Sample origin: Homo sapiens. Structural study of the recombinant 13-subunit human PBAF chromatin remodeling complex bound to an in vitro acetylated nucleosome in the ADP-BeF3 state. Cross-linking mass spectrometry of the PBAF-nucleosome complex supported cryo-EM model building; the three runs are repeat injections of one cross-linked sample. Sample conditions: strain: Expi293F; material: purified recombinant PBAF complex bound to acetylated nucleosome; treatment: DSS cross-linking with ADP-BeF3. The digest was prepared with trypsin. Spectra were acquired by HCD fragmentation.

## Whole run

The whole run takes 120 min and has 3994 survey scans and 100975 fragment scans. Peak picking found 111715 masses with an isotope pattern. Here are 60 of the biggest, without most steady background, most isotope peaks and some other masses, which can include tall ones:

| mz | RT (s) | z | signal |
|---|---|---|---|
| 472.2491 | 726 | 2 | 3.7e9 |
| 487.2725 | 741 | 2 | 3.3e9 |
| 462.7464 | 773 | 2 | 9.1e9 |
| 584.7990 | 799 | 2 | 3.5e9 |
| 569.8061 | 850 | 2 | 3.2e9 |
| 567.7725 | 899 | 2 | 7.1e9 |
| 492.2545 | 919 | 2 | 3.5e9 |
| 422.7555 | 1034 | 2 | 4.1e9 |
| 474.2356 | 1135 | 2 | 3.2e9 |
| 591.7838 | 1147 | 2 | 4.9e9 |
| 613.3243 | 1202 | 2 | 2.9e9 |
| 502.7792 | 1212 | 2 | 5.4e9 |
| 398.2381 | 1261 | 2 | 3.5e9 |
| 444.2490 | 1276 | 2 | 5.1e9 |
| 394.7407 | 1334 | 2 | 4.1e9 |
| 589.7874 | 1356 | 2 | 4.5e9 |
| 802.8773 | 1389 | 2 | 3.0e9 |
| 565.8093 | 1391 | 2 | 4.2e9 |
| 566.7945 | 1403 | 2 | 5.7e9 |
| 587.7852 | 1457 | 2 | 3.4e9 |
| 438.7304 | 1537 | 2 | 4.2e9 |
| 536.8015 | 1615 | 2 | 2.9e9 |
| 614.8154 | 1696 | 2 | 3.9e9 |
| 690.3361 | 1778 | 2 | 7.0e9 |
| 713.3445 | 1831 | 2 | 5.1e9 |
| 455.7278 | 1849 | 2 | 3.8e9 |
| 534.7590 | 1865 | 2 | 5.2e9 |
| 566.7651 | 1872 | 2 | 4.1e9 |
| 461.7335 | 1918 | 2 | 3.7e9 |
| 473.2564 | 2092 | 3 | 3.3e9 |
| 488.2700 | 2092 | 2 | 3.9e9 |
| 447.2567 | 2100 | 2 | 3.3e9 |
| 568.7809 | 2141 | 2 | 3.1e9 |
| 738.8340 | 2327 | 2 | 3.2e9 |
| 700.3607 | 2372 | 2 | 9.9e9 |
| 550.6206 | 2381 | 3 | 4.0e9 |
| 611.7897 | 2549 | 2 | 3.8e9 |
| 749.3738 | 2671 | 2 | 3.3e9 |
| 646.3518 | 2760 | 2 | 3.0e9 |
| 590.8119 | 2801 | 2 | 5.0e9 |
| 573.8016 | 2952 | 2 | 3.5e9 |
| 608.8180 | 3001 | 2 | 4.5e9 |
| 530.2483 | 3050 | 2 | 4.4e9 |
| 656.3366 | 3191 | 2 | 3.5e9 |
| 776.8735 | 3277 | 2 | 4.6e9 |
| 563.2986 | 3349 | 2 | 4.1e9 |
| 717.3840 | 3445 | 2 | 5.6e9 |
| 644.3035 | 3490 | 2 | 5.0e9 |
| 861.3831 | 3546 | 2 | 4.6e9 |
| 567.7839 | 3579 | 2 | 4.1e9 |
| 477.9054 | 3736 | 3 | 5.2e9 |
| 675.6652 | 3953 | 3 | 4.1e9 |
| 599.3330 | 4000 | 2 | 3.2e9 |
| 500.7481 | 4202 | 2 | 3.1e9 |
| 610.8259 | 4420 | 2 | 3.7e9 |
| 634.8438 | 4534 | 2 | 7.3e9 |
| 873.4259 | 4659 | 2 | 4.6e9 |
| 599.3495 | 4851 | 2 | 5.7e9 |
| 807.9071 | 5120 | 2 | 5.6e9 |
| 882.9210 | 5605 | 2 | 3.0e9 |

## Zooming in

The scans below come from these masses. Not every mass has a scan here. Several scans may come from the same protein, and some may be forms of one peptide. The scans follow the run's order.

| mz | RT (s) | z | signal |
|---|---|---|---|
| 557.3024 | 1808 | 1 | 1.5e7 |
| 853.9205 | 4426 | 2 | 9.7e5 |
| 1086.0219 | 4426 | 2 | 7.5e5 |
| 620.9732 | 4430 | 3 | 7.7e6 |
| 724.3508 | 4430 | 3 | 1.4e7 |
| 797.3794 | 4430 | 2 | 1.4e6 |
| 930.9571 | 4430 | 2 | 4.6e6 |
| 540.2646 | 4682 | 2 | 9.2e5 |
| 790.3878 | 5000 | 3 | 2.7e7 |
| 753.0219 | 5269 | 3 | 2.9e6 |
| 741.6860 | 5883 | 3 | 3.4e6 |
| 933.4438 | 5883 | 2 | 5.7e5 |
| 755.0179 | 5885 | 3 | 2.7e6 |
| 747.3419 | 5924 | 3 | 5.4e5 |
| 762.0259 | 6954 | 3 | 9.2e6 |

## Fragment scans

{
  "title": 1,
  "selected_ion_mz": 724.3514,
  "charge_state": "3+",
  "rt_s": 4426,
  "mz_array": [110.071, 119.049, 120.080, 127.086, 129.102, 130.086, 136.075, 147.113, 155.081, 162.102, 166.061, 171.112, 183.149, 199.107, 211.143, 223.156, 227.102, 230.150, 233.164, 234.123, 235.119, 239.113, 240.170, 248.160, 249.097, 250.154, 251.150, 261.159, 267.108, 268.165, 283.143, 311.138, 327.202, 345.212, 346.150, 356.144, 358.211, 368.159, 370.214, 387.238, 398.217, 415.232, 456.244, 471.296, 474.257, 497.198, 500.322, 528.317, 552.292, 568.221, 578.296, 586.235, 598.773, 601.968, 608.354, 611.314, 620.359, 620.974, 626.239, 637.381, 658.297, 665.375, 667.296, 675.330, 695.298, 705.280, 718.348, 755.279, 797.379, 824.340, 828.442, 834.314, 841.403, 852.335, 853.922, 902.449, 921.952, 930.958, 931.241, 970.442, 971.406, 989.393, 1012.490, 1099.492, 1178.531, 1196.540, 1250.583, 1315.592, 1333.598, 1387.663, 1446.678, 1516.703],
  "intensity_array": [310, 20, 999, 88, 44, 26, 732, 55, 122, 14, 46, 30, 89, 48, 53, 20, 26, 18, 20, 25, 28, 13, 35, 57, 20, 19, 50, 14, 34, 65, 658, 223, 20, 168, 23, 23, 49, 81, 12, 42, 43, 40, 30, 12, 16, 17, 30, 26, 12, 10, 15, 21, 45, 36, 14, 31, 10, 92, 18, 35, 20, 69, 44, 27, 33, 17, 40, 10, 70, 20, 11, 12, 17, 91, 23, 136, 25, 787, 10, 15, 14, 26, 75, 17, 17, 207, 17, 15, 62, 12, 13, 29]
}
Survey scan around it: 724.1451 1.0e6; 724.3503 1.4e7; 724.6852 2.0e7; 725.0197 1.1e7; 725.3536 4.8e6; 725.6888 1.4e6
Best candidate: FYGPIFIHPEETEHEPTK
Assignment confidence: confident, 99%
Source protein: Protein polybromo-1 (PBRM1, Q86U86)
Identified fragments:
m/z 147.11: y1
m/z 248.16: y2
m/z 345.21: y3
m/z 474.26: y4
m/z 611.31: y5
m/z 841.40: y7
m/z 970.44: y8
m/z 1099.49: y9
m/z 1196.54: y10
m/z 598.77: y10(2+)
m/z 1333.60: y11
m/z 667.30: y11(2+)
m/z 1446.68: y12
m/z 797.38: y13(2+)
m/z 853.92: y14(2+)
m/z 902.45: y15(2+)
m/z 601.97: y15(3+)
m/z 930.96: y16(2+)
m/z 620.97: y16(3+)
m/z 1012.49: y17(2+)
m/z 675.33: y17(3+)
m/z 311.14: b2
m/z 368.16: b3
m/z 578.30: b5
m/z 129.10: y1-H2O
m/z 130.09: y1-NH3
m/z 230.15: y2-H2O
m/z 327.20: y3-H2O
m/z 456.24: y4-H2O
m/z 1178.53: y10-H2O
m/z 1315.59: y11-H2O
m/z 658.30: y11-H2O(2+)
m/z 921.95: y16-H2O(2+)
m/z 283.14: a2
m/z 718.35: p-H2O(3+)
m/z 127.09: GP-CO internal
m/z 155.08: GP internal
m/z 171.11: PT-CO internal
m/z 183.15: PI-CO internal
m/z 199.11: PT internal
m/z 211.14: PI internal
m/z 223.16: IH-CO internal
m/z 227.10: PE internal
m/z 233.16: IF-CO internal
m/z 235.12: HP internal
m/z 239.11: EH-CO internal
m/z 249.10: EH-H2O internal
m/z 251.15: IH internal
m/z 261.16: IF internal
m/z 267.11: EH internal
m/z 268.17: GPI internal
m/z 356.14: PEE internal
m/z 358.21: PIF internal
m/z 398.22: FIH internal
m/z 415.23: GPIF internal
m/z 471.30: PIFI internal
m/z 497.20: ETEH internal
m/z 586.24: PEETE internal
m/z 608.35: PIFIH internal
m/z 110.07: imm H
m/z 120.08: imm F
m/z 136.08: imm Y

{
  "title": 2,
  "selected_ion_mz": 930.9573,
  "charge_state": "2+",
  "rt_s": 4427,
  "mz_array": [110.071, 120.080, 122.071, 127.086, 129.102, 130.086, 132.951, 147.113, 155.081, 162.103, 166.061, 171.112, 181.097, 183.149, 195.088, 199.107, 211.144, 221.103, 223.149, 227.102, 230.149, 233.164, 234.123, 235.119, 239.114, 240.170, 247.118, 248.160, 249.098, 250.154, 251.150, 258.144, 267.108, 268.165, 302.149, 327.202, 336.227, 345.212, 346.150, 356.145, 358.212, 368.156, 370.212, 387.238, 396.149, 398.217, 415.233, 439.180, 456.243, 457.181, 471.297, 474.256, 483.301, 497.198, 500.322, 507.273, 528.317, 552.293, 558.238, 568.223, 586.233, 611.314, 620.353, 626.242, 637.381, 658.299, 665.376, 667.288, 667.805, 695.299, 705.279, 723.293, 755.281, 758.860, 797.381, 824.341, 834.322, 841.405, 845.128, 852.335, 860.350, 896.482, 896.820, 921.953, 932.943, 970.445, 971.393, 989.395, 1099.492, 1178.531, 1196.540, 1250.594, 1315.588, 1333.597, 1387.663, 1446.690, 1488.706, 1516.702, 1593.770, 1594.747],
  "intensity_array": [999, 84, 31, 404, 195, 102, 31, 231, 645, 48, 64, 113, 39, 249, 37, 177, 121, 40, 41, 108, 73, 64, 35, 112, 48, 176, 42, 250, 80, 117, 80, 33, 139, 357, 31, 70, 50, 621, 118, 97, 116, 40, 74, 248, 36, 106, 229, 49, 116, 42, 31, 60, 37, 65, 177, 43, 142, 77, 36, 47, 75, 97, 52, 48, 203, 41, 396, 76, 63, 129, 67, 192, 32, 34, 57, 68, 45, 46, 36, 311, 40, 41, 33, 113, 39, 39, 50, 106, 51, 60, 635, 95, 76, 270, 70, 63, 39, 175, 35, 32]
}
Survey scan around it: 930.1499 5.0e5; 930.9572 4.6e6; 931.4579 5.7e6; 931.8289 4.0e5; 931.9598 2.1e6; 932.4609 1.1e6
Against scan 1, this peptide measures about 310.13 Da lighter. The two peak together, so the shorter may have broken off the longer in the ion source. Shared peaks include that scan's y5, y7, y8, y9, y10, y11, y12 and y13(2+). Moved by the same mass: scan 1's b5 to 268.17 (b3 here).
Best candidate: GPIFIHPEETEHEPTK
Assignment confidence: confident, 99%
Source protein: Protein polybromo-1 (PBRM1, Q86U86)
Identified fragments:
m/z 147.11: y1
m/z 248.16: y2
m/z 345.21: y3
m/z 474.26: y4
m/z 611.31: y5
m/z 841.41: y7
m/z 970.45: y8
m/z 1099.49: y9
m/z 1196.54: y10
m/z 1333.60: y11
m/z 1446.69: y12
m/z 797.38: y13(2+)
m/z 155.08: b2
m/z 268.17: b3
m/z 415.23: b4
m/z 528.32: b5
m/z 665.38: b6
m/z 1250.59: b11
m/z 1387.66: b12
m/z 1516.70: b13
m/z 758.86: b13(2+)
m/z 129.10: y1-H2O
m/z 130.09: y1-NH3
m/z 230.15: y2-H2O
m/z 327.20: y3-H2O
m/z 456.24: y4-H2O
m/z 1178.53: y10-H2O
m/z 1315.59: y11-H2O
m/z 658.30: y11-H2O(2+)
m/z 250.15: b3-H2O
m/z 127.09: a2
m/z 240.17: a3
m/z 387.24: a4
m/z 500.32: a5
m/z 637.38: a6
m/z 1488.71: a13
m/z 921.95: p-H2O(2+)
m/z 171.11: PT-CO internal
m/z 181.10: PT-H2O internal
m/z 183.15: PI-CO internal
m/z 199.11: PT internal
m/z 211.14: PI internal
m/z 227.10: PE internal
m/z 235.12: HP internal
m/z 239.11: EH-CO internal
m/z 249.10: EH-H2O internal
m/z 251.15: IH internal
m/z 267.11: EH internal
m/z 356.15: PEE internal
m/z 358.21: PIF internal
m/z 368.16: TEH internal
m/z 396.15: EHE internal
m/z 398.22: FIH internal
m/z 471.30: PIFI internal
m/z 497.20: ETEH internal
m/z 586.23: PEETE internal
m/z 723.29: PEETEH internal
m/z 110.07: imm H
m/z 120.08: imm F

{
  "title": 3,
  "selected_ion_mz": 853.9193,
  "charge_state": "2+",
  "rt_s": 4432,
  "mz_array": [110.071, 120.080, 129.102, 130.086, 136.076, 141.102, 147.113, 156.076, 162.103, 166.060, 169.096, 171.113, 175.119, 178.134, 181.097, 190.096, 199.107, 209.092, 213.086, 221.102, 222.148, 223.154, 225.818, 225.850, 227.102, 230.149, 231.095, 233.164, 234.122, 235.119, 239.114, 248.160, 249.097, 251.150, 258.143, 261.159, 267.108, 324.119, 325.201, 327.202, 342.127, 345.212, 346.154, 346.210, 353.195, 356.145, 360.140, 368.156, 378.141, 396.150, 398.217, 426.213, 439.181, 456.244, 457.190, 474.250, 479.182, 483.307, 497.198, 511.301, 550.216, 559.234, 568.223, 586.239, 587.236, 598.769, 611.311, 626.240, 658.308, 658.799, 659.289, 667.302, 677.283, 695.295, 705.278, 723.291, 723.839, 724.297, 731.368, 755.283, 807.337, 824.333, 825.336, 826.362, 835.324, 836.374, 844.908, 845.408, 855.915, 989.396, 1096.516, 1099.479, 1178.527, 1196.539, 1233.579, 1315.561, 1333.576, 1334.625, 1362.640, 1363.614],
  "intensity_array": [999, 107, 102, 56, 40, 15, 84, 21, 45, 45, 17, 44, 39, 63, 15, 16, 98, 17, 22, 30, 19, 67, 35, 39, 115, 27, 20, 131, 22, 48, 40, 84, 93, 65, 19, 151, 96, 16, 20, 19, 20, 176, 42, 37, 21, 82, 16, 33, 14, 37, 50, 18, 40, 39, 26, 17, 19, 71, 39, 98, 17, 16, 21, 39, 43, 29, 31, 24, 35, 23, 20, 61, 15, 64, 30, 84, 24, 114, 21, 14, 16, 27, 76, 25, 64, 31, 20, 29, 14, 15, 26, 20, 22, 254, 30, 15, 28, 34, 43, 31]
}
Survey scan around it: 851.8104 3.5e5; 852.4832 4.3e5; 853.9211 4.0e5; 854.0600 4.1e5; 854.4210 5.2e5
Relative to scan 2, the neutral mass is about 154.08 Da lighter. The peaks in common include scan 2's y1, y2, y3, y4, y5, y9, y10 and y11. Moved by the same mass: that scan's b4 to 261.16 (b2 here), b6 to 511.30 (b4 here), b11 to 1096.52 (b9 here), b12 to 1233.58 (b10 here), b13 to 1362.64 (b11 here).
Best candidate: IFIHPEETEHEPTK
Assignment confidence: confident, 99%
Source protein: Protein polybromo-1 (PBRM1, Q86U86)
Identified fragments:
m/z 147.11: y1
m/z 248.16: y2
m/z 345.21: y3
m/z 474.25: y4
m/z 611.31: y5
m/z 1099.48: y9
m/z 1196.54: y10
m/z 598.77: y10(2+)
m/z 1333.58: y11
m/z 667.30: y11(2+)
m/z 723.84: y12(2+)
m/z 261.16: b2
m/z 511.30: b4
m/z 1096.52: b9
m/z 1233.58: b10
m/z 1362.64: b11
m/z 129.10: y1-H2O
m/z 130.09: y1-NH3
m/z 230.15: y2-H2O
m/z 327.20: y3-H2O
m/z 456.24: y4-H2O
m/z 1178.53: y10-H2O
m/z 658.31: y11-H2O(2+)
m/z 658.80: y11-NH3(2+)
m/z 233.16: a2
m/z 483.31: a4
m/z 1334.63: a11
m/z 844.91: p-H2O(2+)
m/z 845.41: p-NH3(2+)
m/z 171.11: PT-CO internal
m/z 181.10: PT-H2O internal
m/z 199.11: PT internal
m/z 209.09: PE-H2O internal
m/z 213.09: ET-H2O internal
m/z 223.15: IH-CO internal
m/z 227.10: PE internal
m/z 231.10: ET internal
m/z 235.12: HP internal
m/z 239.11: EH-CO internal
m/z 249.10: EH-H2O internal
m/z 251.15: IH internal
m/z 267.11: EH internal
m/z 342.13: EET-H2O internal
m/z 356.15: PEE internal
m/z 360.14: EET internal
m/z 368.16: TEH internal
m/z 378.14: EHE-H2O internal
m/z 396.15: EHE internal
m/z 398.22: FIH internal
m/z 457.19: PEET internal
m/z 497.20: ETEH internal
m/z 723.29: PEETEH internal
m/z 110.07: imm H
m/z 120.08: imm F

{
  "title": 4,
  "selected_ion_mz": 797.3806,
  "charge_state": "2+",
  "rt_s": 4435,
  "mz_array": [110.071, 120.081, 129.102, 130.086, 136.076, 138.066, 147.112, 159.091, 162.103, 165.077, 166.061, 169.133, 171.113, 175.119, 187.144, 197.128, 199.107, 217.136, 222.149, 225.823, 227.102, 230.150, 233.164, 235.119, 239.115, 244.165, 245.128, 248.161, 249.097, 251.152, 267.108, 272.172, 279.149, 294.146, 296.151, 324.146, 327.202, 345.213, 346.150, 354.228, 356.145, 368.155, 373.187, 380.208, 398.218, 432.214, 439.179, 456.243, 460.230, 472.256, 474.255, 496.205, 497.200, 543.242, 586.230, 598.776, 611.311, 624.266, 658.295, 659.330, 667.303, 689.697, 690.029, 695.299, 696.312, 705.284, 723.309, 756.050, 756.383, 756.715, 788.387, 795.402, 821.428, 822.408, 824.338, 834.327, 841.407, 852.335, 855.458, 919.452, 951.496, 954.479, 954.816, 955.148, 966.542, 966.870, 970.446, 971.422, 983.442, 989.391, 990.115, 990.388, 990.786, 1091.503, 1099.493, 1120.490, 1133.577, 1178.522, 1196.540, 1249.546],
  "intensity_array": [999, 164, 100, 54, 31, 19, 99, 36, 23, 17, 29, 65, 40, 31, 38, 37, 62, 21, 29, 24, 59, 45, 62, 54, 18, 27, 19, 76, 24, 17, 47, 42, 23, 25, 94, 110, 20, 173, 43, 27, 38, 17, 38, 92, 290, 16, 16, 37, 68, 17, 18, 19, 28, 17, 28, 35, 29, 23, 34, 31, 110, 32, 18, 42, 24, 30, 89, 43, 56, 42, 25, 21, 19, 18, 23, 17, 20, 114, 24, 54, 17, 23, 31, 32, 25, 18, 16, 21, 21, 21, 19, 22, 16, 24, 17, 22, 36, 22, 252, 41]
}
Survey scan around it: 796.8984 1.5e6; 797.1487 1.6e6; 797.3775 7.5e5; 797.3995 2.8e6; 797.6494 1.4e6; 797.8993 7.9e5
Against scan 3, the neutral mass is about 113.08 Da lighter. Recurring here: that scan's y2, y3, y4, y5, y9, y10, y10(2+) and y11(2+). Shifted by that mass: scan 3's b4 to 398.22 (b3 here), b9 to 983.44 (b8 here), b10 to 1120.49 (b9 here), b11 to 1249.55 (b10 here).
Best candidate: FIHPEETEHEPTK
Assignment confidence: confident, 99%
Source protein: Protein polybromo-1 (PBRM1, Q86U86)
Identified fragments:
m/z 147.11: y1
m/z 248.16: y2
m/z 345.21: y3
m/z 474.26: y4
m/z 611.31: y5
m/z 841.41: y7
m/z 970.45: y8
m/z 1099.49: y9
m/z 1196.54: y10
m/z 598.78: y10(2+)
m/z 667.30: y11(2+)
m/z 398.22: b3
m/z 983.44: b8
m/z 1120.49: b9
m/z 1249.55: b10
m/z 129.10: y1-H2O
m/z 130.09: y1-NH3
m/z 230.15: y2-H2O
m/z 327.20: y3-H2O
m/z 456.24: y4-H2O
m/z 1178.52: y10-H2O
m/z 658.30: y11-H2O(2+)
m/z 380.21: b3-H2O
m/z 233.16: a2
m/z 171.11: PT-CO internal
m/z 199.11: PT internal
m/z 227.10: PE internal
m/z 235.12: HP internal
m/z 239.12: EH-CO internal
m/z 249.10: EH-H2O internal
m/z 251.15: IH internal
m/z 267.11: EH internal
m/z 356.15: PEE internal
m/z 368.16: TEH internal
m/z 497.20: ETEH internal
m/z 586.23: PEETE internal
m/z 110.07: imm H
m/z 120.08: imm F

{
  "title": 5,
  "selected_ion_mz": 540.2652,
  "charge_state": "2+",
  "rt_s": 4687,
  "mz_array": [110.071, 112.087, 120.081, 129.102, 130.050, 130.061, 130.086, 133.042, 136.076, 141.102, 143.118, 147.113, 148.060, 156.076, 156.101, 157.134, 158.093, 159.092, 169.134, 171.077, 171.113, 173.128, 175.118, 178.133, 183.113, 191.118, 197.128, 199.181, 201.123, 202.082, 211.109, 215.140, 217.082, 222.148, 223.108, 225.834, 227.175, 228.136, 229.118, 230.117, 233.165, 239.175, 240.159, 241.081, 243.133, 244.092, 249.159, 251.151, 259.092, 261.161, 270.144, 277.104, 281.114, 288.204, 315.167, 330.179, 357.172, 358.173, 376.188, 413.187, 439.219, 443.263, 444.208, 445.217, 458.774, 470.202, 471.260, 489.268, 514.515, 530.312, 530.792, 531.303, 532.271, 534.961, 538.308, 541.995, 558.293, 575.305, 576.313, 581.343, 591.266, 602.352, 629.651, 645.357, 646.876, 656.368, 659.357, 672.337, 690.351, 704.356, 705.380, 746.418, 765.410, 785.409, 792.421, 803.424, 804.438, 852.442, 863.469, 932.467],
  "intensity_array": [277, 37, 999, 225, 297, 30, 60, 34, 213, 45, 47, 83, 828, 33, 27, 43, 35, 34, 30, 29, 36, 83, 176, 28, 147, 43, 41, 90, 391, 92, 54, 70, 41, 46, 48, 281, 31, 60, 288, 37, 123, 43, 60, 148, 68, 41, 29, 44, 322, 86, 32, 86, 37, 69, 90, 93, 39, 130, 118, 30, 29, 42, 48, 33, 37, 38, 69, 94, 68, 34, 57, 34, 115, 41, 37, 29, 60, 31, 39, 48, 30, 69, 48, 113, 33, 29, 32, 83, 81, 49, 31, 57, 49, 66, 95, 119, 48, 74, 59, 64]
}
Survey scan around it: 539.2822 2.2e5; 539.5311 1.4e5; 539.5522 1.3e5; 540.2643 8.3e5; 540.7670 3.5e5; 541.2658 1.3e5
Best candidate: EVFLSNLEE
Assignment confidence: confident, 99%
Source protein: Protein polybromo-1 (PBRM1, Q86U86)
Identified fragments:
m/z 148.06: y1
m/z 277.10: y2
m/z 591.27: y5
m/z 704.36: y6
m/z 229.12: b2
m/z 376.19: b3
m/z 489.27: b4
m/z 576.31: b5
m/z 690.35: b6
m/z 803.42: b7
m/z 932.47: b8
m/z 130.05: y1-H2O
m/z 259.09: y2-H2O
m/z 211.11: b2-H2O
m/z 358.17: b3-H2O
m/z 471.26: b4-H2O
m/z 558.29: b5-H2O
m/z 672.34: b6-H2O
m/z 785.41: b7-H2O
m/z 201.12: a2
m/z 202.08: SN internal
m/z 215.14: LE-CO internal
m/z 228.14: NL internal
m/z 233.17: FL-CO internal
m/z 243.13: LE internal
m/z 261.16: FL internal
m/z 315.17: LSN internal
m/z 444.21: SNLE internal
m/z 120.08: imm F

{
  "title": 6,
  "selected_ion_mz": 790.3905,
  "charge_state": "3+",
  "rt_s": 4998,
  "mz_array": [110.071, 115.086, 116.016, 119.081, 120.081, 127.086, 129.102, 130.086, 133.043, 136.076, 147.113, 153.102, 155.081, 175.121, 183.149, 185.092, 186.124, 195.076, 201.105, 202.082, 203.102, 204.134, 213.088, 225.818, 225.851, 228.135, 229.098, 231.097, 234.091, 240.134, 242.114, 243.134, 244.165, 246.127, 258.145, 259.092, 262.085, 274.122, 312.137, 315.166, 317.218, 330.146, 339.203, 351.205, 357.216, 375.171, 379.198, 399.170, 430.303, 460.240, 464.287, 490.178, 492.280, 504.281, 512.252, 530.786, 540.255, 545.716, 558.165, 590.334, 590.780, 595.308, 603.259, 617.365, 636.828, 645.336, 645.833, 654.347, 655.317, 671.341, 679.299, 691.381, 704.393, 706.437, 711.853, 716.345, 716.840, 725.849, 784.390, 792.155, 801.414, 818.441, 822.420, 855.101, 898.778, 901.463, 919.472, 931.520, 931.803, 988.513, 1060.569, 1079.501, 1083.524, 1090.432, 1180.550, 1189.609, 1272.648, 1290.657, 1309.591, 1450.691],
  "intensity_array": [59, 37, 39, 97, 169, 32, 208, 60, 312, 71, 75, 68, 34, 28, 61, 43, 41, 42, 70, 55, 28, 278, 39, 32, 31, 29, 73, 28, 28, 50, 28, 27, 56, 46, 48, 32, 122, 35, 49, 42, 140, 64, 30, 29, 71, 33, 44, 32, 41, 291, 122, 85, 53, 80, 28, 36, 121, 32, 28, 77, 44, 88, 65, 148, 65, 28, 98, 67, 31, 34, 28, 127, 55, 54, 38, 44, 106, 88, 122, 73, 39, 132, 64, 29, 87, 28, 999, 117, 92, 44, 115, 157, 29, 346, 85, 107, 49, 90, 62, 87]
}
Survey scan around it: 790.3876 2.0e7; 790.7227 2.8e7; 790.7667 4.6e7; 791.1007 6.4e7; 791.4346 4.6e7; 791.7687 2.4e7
Best candidate: KEVFLSNLEETC[Carbamidomethyl]PMTC[Carbamidomethyl]ILGK
Assignment confidence: confident, 99%
Source protein: Protein polybromo-1 (PBRM1, Q86U86)
Identified fragments:
m/z 147.11: y1
m/z 204.13: y2
m/z 317.22: y3
m/z 430.30: y4
m/z 590.33: y5
m/z 691.38: y6
m/z 822.42: y7
m/z 919.47: y8
m/z 460.24: y8(2+)
m/z 1079.50: y9
m/z 540.26: y9(2+)
m/z 1180.55: y10
m/z 590.78: y10(2+)
m/z 1309.59: y11
m/z 258.15: b2
m/z 357.22: b3
m/z 504.28: b4
m/z 617.37: b5
m/z 704.39: b6
m/z 818.44: b7
m/z 931.52: b8
m/z 1060.57: b9
m/z 530.79: b9(2+)
m/z 1189.61: b10
m/z 595.31: b10(2+)
m/z 1290.66: b11
m/z 645.83: b11(2+)
m/z 1450.69: b12
m/z 725.85: b12(2+)
m/z 1083.52: b18(2+)
m/z 129.10: y1-H2O
m/z 130.09: y1-NH3
m/z 186.12: y2-H2O
m/z 901.46: y8-H2O
m/z 240.13: b2-H2O
m/z 339.20: b3-H2O
m/z 801.41: b7-NH3
m/z 1272.65: b11-H2O
m/z 636.83: b11-H2O(2+)
m/z 716.84: b12-H2O(2+)
m/z 784.39: p-H2O(3+)
m/z 202.08: SN internal
m/z 203.10: ET-CO internal
m/z 213.09: ET-H2O internal
m/z 228.14: NL internal
m/z 231.10: ET internal
m/z 234.09: TC[Carbamidomethyl]-CO internal
m/z 243.13: LE internal
m/z 246.13: C[Carbamidomethyl]I-CO internal
m/z 259.09: EE internal
m/z 262.09: TC[Carbamidomethyl] internal
m/z 274.12: C[Carbamidomethyl]I internal
m/z 312.14: PMT-H2O internal
m/z 315.17: LSN internal
m/z 330.15: PMT internal
m/z 375.17: TC[Carbamidomethyl]I internal
m/z 490.18: TC[Carbamidomethyl]PM internal
m/z 603.26: PMTC[Carbamidomethyl]I internal
m/z 716.35: PMTC[Carbamidomethyl]IL internal
m/z 120.08: imm F
m/z 133.04: imm C(cam)

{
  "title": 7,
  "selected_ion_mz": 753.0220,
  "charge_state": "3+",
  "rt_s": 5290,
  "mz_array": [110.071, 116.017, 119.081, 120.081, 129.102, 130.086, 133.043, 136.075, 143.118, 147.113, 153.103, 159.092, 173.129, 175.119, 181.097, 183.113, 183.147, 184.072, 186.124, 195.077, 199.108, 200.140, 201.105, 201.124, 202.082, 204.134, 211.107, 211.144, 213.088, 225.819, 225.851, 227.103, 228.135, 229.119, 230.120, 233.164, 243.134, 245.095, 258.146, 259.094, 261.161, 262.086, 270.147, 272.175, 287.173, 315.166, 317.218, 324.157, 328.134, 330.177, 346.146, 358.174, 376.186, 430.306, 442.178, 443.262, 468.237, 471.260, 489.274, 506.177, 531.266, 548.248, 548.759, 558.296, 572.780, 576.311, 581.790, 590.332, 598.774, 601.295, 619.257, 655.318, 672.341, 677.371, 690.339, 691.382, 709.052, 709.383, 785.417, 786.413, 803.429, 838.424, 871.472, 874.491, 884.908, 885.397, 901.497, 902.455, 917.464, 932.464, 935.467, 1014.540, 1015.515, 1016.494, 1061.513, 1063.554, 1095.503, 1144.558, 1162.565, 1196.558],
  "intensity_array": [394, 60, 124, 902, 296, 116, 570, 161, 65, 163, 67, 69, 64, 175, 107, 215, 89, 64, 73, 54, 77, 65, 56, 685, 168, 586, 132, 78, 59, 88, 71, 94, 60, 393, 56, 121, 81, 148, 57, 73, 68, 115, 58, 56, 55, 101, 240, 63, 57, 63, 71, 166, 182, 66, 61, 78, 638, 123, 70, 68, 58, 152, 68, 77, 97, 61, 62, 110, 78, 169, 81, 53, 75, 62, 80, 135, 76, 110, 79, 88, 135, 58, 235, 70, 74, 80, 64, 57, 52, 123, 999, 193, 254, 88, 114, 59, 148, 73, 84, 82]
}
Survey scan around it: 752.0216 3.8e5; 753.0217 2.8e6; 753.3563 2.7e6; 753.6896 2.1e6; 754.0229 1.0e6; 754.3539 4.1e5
Relative to scan 6, the neutral mass is about 112.11 Da lighter. Shared peaks include scan 6's y1, y2, y3, y4, y5 and y6.
Best candidate: EVFLSNLEETC[Carbamidomethyl]PM[Oxidation]TC[Carbamidomethyl]ILGK
Assignment confidence: confident, 99%
Source protein: Protein polybromo-1 (PBRM1, Q86U86)
Identified fragments:
m/z 147.11: y1
m/z 204.13: y2
m/z 317.22: y3
m/z 430.31: y4
m/z 590.33: y5
m/z 691.38: y6
m/z 838.42: y7
m/z 935.47: y8
m/z 468.24: y8(2+)
m/z 1095.50: y9
m/z 548.25: y9(2+)
m/z 1196.56: y10
m/z 598.77: y10(2+)
m/z 884.91: y15(2+)
m/z 229.12: b2
m/z 376.19: b3
m/z 489.27: b4
m/z 576.31: b5
m/z 690.34: b6
m/z 803.43: b7
m/z 932.46: b8
m/z 1061.51: b9
m/z 1162.57: b10
m/z 129.10: y1-H2O
m/z 130.09: y1-NH3
m/z 186.12: y2-H2O
m/z 871.47: y8-CH4SO
m/z 917.46: y8-H2O
m/z 211.11: b2-H2O
m/z 358.17: b3-H2O
m/z 471.26: b4-H2O
m/z 558.30: b5-H2O
m/z 672.34: b6-H2O
m/z 785.42: b7-H2O
m/z 786.41: b7-NH3
m/z 1144.56: b10-H2O
m/z 201.12: a2
m/z 184.07: SN-H2O internal
m/z 200.14: NL-CO internal
m/z 202.08: SN internal
m/z 228.14: NL internal
m/z 233.16: FL-CO internal
m/z 243.13: LE internal
m/z 245.10: PM[Oxidation] internal
m/z 259.09: EE internal
m/z 261.16: FL internal
m/z 262.09: TC[Carbamidomethyl] internal
m/z 315.17: LSN internal
m/z 328.13: PM[Oxidation]T-H2O internal
m/z 346.15: PM[Oxidation]T internal
m/z 506.18: TC[Carbamidomethyl]PM[Oxidation] internal
m/z 619.26: PM[Oxidation]TC[Carbamidomethyl]I internal
m/z 120.08: imm F
m/z 133.04: imm C(cam)
m/z 230.12: b2+i

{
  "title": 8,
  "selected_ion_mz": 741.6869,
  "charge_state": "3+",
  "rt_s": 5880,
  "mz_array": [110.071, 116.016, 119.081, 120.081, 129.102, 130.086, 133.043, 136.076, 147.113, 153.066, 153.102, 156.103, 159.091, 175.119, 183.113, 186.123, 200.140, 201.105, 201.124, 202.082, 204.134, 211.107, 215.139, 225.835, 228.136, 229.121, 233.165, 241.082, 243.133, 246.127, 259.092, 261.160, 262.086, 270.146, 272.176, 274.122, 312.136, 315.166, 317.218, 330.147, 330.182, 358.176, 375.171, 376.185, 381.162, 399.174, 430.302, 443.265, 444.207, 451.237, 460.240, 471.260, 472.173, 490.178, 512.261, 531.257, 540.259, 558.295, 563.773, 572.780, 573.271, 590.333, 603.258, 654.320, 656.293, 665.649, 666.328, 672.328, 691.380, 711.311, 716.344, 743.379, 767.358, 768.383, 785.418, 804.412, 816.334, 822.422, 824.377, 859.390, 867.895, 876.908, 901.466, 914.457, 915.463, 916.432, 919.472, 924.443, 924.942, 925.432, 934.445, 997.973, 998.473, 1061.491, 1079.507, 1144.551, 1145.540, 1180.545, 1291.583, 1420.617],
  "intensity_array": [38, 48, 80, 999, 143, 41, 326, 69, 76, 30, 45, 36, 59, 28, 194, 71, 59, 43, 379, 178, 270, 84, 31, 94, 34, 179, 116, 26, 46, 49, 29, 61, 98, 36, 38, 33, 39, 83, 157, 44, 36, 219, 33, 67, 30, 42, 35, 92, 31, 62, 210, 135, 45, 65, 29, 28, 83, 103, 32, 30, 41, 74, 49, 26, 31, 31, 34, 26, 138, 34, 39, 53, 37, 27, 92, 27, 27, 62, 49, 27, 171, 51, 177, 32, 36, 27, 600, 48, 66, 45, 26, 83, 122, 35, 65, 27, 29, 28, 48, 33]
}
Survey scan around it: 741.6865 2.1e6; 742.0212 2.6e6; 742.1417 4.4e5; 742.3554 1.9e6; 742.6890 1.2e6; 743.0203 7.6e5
Best candidate: EVFLSNLEE[Dehydrated]TC[Carbamidomethyl]PMTC[Carbamidomethyl]ILGK
Assignment confidence: doubtful, 35%
Also possible: EVFLSNLEET[Dehydrated]C[Carbamidomethyl]PMTC[Carbamidomethyl]ILGK, doubtful, 20%; EVFLS[Dehydrated]NLEETC[Carbamidomethyl]PMTC[Carbamidomethyl]ILGK, doubtful, 15%; EVFLSNLE[Dehydrated]ETC[Carbamidomethyl]PMTC[Carbamidomethyl]ILGK, doubtful, 15%
The fragments leave the site open.
Source protein: Protein polybromo-1 (PBRM1, Q86U86)
Identified fragments for the first candidate:
m/z 147.11: y1
m/z 204.13: y2
m/z 317.22: y3
m/z 430.30: y4
m/z 590.33: y5
m/z 691.38: y6
m/z 822.42: y7
m/z 919.47: y8
m/z 460.24: y8(2+)
m/z 1079.51: y9
m/z 540.26: y9(2+)
m/z 1180.55: y10
m/z 1291.58: y11
m/z 1420.62: y12
m/z 767.36: y13(2+)
m/z 824.38: y14(2+)
m/z 867.90: y15(2+)
m/z 924.44: y16(2+)
m/z 997.97: y17(2+)
m/z 665.65: y17(3+)
m/z 229.12: b2
m/z 376.19: b3
m/z 1144.55: b10
m/z 129.10: y1-H2O
m/z 130.09: y1-NH3
m/z 186.12: y2-H2O
m/z 804.41: y7-H2O
m/z 901.47: y8-H2O
m/z 451.24: y8-H2O(2+)
m/z 1061.49: y9-H2O
m/z 859.39: y15-NH3(2+)
m/z 211.11: b2-H2O
m/z 358.18: b3-H2O
m/z 471.26: b4-H2O
m/z 558.30: b5-H2O
m/z 672.33: b6-H2O
m/z 785.42: b7-H2O
m/z 914.46: b8-H2O
m/z 201.12: a2
m/z 202.08: SN internal
m/z 215.14: LE-CO internal
m/z 233.17: FL-CO internal
m/z 241.08: EE[Dehydrated] internal
m/z 243.13: LE internal
m/z 246.13: C[Carbamidomethyl]I-CO internal
m/z 261.16: FL internal
m/z 262.09: TC[Carbamidomethyl] internal
m/z 274.12: C[Carbamidomethyl]I internal
m/z 312.14: PMT-H2O internal
m/z 315.17: LSN internal
m/z 330.15: PMT internal
m/z 375.17: TC[Carbamidomethyl]I internal
m/z 444.21: SNLE internal
m/z 490.18: TC[Carbamidomethyl]PM internal
m/z 603.26: PMTC[Carbamidomethyl]I internal
m/z 716.34: PMTC[Carbamidomethyl]IL internal
m/z 120.08: imm F
m/z 133.04: imm C(cam)
m/z 915.46: b8-H2O+i
m/z 924.94: y16(2+)+i
m/z 998.47: y17(2+)+i

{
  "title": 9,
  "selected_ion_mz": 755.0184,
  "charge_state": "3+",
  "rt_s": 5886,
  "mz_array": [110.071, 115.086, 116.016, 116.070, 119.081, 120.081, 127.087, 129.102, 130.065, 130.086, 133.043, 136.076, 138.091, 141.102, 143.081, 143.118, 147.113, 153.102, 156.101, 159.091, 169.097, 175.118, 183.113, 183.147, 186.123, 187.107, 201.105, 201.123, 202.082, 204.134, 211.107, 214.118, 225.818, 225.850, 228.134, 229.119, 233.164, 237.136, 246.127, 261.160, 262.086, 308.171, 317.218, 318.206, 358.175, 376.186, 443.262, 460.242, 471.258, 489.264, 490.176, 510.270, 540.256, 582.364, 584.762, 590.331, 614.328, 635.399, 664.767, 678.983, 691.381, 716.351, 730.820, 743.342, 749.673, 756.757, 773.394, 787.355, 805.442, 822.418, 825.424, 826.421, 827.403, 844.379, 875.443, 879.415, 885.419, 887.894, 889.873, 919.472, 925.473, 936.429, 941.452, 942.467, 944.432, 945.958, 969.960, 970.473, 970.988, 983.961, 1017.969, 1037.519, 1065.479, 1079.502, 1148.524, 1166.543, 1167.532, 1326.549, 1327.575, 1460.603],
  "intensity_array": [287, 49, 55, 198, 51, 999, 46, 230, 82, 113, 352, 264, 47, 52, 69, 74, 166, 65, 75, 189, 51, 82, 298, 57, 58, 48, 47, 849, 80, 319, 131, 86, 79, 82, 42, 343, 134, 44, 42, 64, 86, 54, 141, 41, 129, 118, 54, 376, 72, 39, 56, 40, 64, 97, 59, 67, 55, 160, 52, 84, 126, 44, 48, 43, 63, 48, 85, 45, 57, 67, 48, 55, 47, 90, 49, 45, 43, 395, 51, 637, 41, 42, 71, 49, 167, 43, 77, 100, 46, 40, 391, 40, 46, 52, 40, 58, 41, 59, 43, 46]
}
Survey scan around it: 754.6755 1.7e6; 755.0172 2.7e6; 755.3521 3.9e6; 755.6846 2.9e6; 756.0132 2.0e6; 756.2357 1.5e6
Against scan 7, this peptide measures about 5.99 Da heavier. Recurring here: that scan's b2, b3, y1, y2, y3, y5 and y6. Moved by the same mass, divided by the ion's charge: that scan's y15(2+) to 887.89.
Best candidate: EVFLSNLEETC[Carbamidomethyl]PMTC[Carbamidomethyl]ILGK plus a sodium ion in place of a proton (+21.982 Da), site not determined
Assignment confidence: fairly confident, 90%
Source protein: Protein polybromo-1 (PBRM1, Q86U86)
Identified fragments:
m/z 147.11: y1
m/z 204.13: y2
m/z 317.22: y3
m/z 590.33: y5
m/z 691.38: y6
m/z 822.42: y7
m/z 919.47: y8
m/z 460.24: y8(2+)
m/z 1079.50: y9
m/z 540.26: y9(2+)
m/z 1460.60: y12
m/z 730.82: y12(2+)
m/z 787.36: y13(2+)
m/z 844.38: y14(2+)
m/z 887.89: y15(2+)
m/z 944.43: y16(2+)
m/z 1017.97: y17(2+)
m/z 678.98: y17(3+)
m/z 229.12: b2
m/z 376.19: b3
m/z 129.10: y1-H2O
m/z 130.09: y1-NH3
m/z 186.12: y2-H2O
m/z 187.11: y2-NH3
m/z 211.11: b2-H2O
m/z 358.18: b3-H2O
m/z 471.26: b4-H2O
m/z 1065.48: b9-H2O
m/z 1166.54: b10-H2O
m/z 1326.55: b11-H2O
m/z 201.12: a2
m/z 202.08: SN internal
m/z 228.13: NL internal
m/z 233.16: FL-CO internal
m/z 261.16: FL internal
m/z 262.09: TC[Carbamidomethyl] internal
m/z 490.18: TC[Carbamidomethyl]PM internal
m/z 716.35: PMTC[Carbamidomethyl]IL internal
m/z 120.08: imm F
m/z 133.04: imm C(cam)

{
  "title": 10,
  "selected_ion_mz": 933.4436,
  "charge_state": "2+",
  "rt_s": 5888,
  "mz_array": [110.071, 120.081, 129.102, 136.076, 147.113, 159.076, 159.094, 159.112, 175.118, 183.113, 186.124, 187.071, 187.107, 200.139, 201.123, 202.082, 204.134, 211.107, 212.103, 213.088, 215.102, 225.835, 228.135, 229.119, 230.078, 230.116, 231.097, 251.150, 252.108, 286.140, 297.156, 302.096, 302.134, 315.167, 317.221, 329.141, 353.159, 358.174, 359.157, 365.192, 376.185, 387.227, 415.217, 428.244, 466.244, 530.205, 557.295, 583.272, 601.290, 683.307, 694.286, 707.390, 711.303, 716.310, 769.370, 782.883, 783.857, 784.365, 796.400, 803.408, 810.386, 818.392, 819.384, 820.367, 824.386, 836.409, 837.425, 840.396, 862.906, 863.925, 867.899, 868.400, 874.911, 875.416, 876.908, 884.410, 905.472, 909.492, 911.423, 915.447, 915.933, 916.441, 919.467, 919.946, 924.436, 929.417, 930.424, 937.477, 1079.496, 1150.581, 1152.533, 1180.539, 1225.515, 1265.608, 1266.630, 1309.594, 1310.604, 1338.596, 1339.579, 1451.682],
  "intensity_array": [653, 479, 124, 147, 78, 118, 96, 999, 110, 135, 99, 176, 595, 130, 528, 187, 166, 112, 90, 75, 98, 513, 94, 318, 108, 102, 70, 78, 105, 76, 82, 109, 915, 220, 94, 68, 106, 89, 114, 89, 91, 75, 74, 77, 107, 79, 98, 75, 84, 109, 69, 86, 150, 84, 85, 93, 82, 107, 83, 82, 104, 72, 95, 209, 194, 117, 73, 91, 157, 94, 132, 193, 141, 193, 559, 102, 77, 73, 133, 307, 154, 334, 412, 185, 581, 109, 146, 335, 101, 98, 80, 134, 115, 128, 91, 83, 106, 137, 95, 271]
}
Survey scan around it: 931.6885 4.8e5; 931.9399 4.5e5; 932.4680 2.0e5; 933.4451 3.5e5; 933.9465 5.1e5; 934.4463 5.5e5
Compared with scan 6, this peptide measures about 503.28 Da lighter. Shared peaks include that scan's y1, y2, y3, y8, y9, y10 and y11. Moved by the same mass: that scan's b7 to 315.17 (b3 here), b8 to 428.24 (b4 here), b9 to 557.30 (b5 here).
Best candidate: LSNLEETC[Carbamidomethyl]PMTC[Carbamidomethyl]ILGK
Assignment confidence: confident, 99%
Source protein: Protein polybromo-1 (PBRM1, Q86U86)
Identified fragments:
m/z 147.11: y1
m/z 204.13: y2
m/z 317.22: y3
m/z 919.47: y8
m/z 1079.50: y9
m/z 1180.54: y10
m/z 1309.59: y11
m/z 876.91: y15(2+)
m/z 201.12: b2
m/z 315.17: b3
m/z 428.24: b4
m/z 557.30: b5
m/z 129.10: y1-H2O
m/z 186.12: y2-H2O
m/z 187.11: y2-NH3
m/z 711.30: y12-NH3(2+)
m/z 824.39: y14-H2O(2+)
m/z 867.90: y15-H2O(2+)
m/z 868.40: y15-NH3(2+)
m/z 183.11: b2-H2O
m/z 297.16: b3-H2O
m/z 769.37: b7-H2O
m/z 929.42: b8-H2O
m/z 924.44: p-H2O(2+)
m/z 1310.60: y11+i

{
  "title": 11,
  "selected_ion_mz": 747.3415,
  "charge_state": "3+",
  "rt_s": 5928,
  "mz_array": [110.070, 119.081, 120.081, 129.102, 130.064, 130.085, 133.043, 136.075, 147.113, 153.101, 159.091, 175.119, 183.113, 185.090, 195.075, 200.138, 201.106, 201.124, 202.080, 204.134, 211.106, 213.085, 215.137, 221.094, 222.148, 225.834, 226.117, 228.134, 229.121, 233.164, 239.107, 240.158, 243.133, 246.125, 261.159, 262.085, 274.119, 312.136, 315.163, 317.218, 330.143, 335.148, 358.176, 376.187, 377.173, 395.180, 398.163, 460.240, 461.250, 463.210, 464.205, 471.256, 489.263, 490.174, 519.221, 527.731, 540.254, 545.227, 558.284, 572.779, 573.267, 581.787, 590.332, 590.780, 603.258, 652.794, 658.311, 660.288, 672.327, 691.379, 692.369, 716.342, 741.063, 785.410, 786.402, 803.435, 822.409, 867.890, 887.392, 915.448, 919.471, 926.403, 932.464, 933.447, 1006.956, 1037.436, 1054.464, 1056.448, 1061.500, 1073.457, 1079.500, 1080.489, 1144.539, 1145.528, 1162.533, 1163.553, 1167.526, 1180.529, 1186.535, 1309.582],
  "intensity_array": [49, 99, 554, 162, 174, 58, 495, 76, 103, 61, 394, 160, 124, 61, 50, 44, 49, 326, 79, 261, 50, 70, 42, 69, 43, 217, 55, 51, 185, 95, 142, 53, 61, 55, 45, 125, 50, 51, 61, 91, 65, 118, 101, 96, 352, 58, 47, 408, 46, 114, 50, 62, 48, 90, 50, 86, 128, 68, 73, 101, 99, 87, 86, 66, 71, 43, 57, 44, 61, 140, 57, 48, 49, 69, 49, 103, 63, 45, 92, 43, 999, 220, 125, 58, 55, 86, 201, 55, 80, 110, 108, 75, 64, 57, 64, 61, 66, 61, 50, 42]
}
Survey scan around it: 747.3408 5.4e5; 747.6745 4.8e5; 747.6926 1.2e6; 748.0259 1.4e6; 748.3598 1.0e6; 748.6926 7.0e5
Best candidate: none found

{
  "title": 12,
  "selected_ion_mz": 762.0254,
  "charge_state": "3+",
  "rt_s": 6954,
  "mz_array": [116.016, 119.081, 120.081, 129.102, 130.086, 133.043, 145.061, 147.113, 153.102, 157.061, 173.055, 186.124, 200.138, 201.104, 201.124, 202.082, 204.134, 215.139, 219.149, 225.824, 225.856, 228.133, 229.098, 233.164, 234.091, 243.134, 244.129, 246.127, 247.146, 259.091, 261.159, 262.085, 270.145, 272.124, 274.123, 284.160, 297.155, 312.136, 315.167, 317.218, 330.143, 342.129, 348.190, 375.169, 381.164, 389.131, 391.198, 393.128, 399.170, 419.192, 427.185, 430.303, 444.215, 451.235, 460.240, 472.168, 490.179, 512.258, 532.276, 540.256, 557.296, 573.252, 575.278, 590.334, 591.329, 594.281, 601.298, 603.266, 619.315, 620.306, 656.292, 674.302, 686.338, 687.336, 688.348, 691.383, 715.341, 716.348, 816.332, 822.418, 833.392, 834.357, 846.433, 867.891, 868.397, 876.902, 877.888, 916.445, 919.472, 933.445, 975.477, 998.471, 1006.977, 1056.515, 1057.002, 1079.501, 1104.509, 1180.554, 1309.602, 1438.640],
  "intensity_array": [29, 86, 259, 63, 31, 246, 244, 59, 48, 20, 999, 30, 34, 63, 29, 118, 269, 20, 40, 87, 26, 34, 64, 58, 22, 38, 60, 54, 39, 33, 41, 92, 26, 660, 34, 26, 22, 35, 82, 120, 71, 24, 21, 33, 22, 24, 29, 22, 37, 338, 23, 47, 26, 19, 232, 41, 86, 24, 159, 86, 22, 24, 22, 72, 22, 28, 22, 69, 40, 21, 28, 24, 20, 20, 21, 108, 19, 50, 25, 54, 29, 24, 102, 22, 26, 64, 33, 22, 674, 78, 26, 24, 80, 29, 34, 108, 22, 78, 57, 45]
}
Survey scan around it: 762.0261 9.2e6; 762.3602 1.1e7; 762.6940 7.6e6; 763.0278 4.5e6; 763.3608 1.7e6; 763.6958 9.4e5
Against scan 9, the neutral mass is about 21.02 Da heavier. Shared peaks include scan 9's y3, y5, y6, y7, y8, y8(2+), y9 and y9(2+).
Best candidate: [Carbamyl]-EVFLSNLEETC[Carbamidomethyl]PMTC[Carbamidomethyl]ILGK
Assignment confidence: fairly confident, 90%
Source protein: Protein polybromo-1 (PBRM1, Q86U86)
Identified fragments:
m/z 147.11: y1
m/z 204.13: y2
m/z 317.22: y3
m/z 430.30: y4
m/z 590.33: y5
m/z 691.38: y6
m/z 822.42: y7
m/z 919.47: y8
m/z 460.24: y8(2+)
m/z 1079.50: y9
m/z 540.26: y9(2+)
m/z 1180.55: y10
m/z 1309.60: y11
m/z 1438.64: y12
m/z 833.39: y14(2+)
m/z 876.90: y15(2+)
m/z 933.45: y16(2+)
m/z 1006.98: y17(2+)
m/z 1056.52: y18(2+)
m/z 173.06: b1
m/z 272.12: b2
m/z 419.19: b3
m/z 532.28: b4
m/z 619.32: b5
m/z 846.43: b7
m/z 975.48: b8
m/z 1104.51: b9
m/z 129.10: y1-H2O
m/z 130.09: y1-NH3
m/z 186.12: y2-H2O
m/z 451.24: y8-H2O(2+)
m/z 867.89: y15-H2O(2+)
m/z 868.40: y15-NH3(2+)
m/z 998.47: y17-NH3(2+)
m/z 601.30: b5-H2O
m/z 715.34: b6-H2O
m/z 145.06: a1
m/z 244.13: a2
m/z 391.20: a3
m/z 200.14: NL-CO internal
m/z 201.10: PM-CO internal
m/z 201.12: LS internal
m/z 202.08: SN internal
m/z 215.14: LE-CO internal
m/z 219.15: VF-CO internal
m/z 228.13: NL internal
m/z 229.10: PM internal
m/z 233.16: FL-CO internal
m/z 234.09: TC[Carbamidomethyl]-CO internal
m/z 243.13: LE internal
m/z 246.13: C[Carbamidomethyl]I-CO internal
m/z 247.15: VF internal
m/z 259.09: EE internal
m/z 261.16: FL internal
m/z 262.09: TC[Carbamidomethyl] internal
m/z 274.12: C[Carbamidomethyl]I internal
m/z 297.16: LSN-H2O internal
m/z 315.17: LSN internal
m/z 348.19: FLS internal
m/z 375.17: TC[Carbamidomethyl]I internal
m/z 389.13: C[Carbamidomethyl]PM internal
m/z 393.13: MTC[Carbamidomethyl] internal
m/z 490.18: TC[Carbamidomethyl]PM internal
m/z 603.27: PMTC[Carbamidomethyl]I internal
m/z 716.35: PMTC[Carbamidomethyl]IL internal
m/z 120.08: imm F
m/z 133.04: imm C(cam)

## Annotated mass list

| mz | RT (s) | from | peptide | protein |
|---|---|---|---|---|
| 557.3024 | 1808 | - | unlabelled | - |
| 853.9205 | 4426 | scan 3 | IFIHPEETEHEPTK | PBRM1 |
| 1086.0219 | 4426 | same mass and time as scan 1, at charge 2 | FYGPIFIHPEETEHEPTK | PBRM1 |
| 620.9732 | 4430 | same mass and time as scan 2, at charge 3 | GPIFIHPEETEHEPTK | PBRM1 |
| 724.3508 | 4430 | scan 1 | FYGPIFIHPEETEHEPTK | PBRM1 |
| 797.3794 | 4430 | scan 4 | FIHPEETEHEPTK | PBRM1 |
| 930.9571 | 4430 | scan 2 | GPIFIHPEETEHEPTK | PBRM1 |
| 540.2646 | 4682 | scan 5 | EVFLSNLEE | PBRM1 |
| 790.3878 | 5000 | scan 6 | KEVFLSNLEETC[Carbamidomethyl]PMTC[Carbamidomethyl]ILGK | PBRM1 |
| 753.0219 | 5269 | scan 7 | EVFLSNLEETC[Carbamidomethyl]PM[Oxidation]TC[Carbamidomethyl]ILGK | PBRM1 |
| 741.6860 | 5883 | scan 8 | EVFLSNLEE[Dehydrated]TC[Carbamidomethyl]PMTC[Carbamidomethyl]ILGK (site uncertain) | PBRM1 |
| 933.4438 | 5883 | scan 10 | LSNLEETC[Carbamidomethyl]PMTC[Carbamidomethyl]ILGK | PBRM1 |
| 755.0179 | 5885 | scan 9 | EVFLSNLEETC[Carbamidomethyl]PMTC[Carbamidomethyl]ILGK, carrying a sodium ion in place of a proton (+21.982 Da) at an undetermined site | PBRM1 |
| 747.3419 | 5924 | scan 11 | unlabelled | - |
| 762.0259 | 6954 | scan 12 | [Carbamyl]-EVFLSNLEETC[Carbamidomethyl]PMTC[Carbamidomethyl]ILGK | PBRM1 |

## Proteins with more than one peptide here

- Scans 1, 2, 3, 4, 5, 6, 7, 8, 9, 10 and 12: 8 peptides of Protein polybromo-1 (PBRM1, Q86U86). These scans cover residues 1191-1208 and 1213-1232 of its 1689 residues.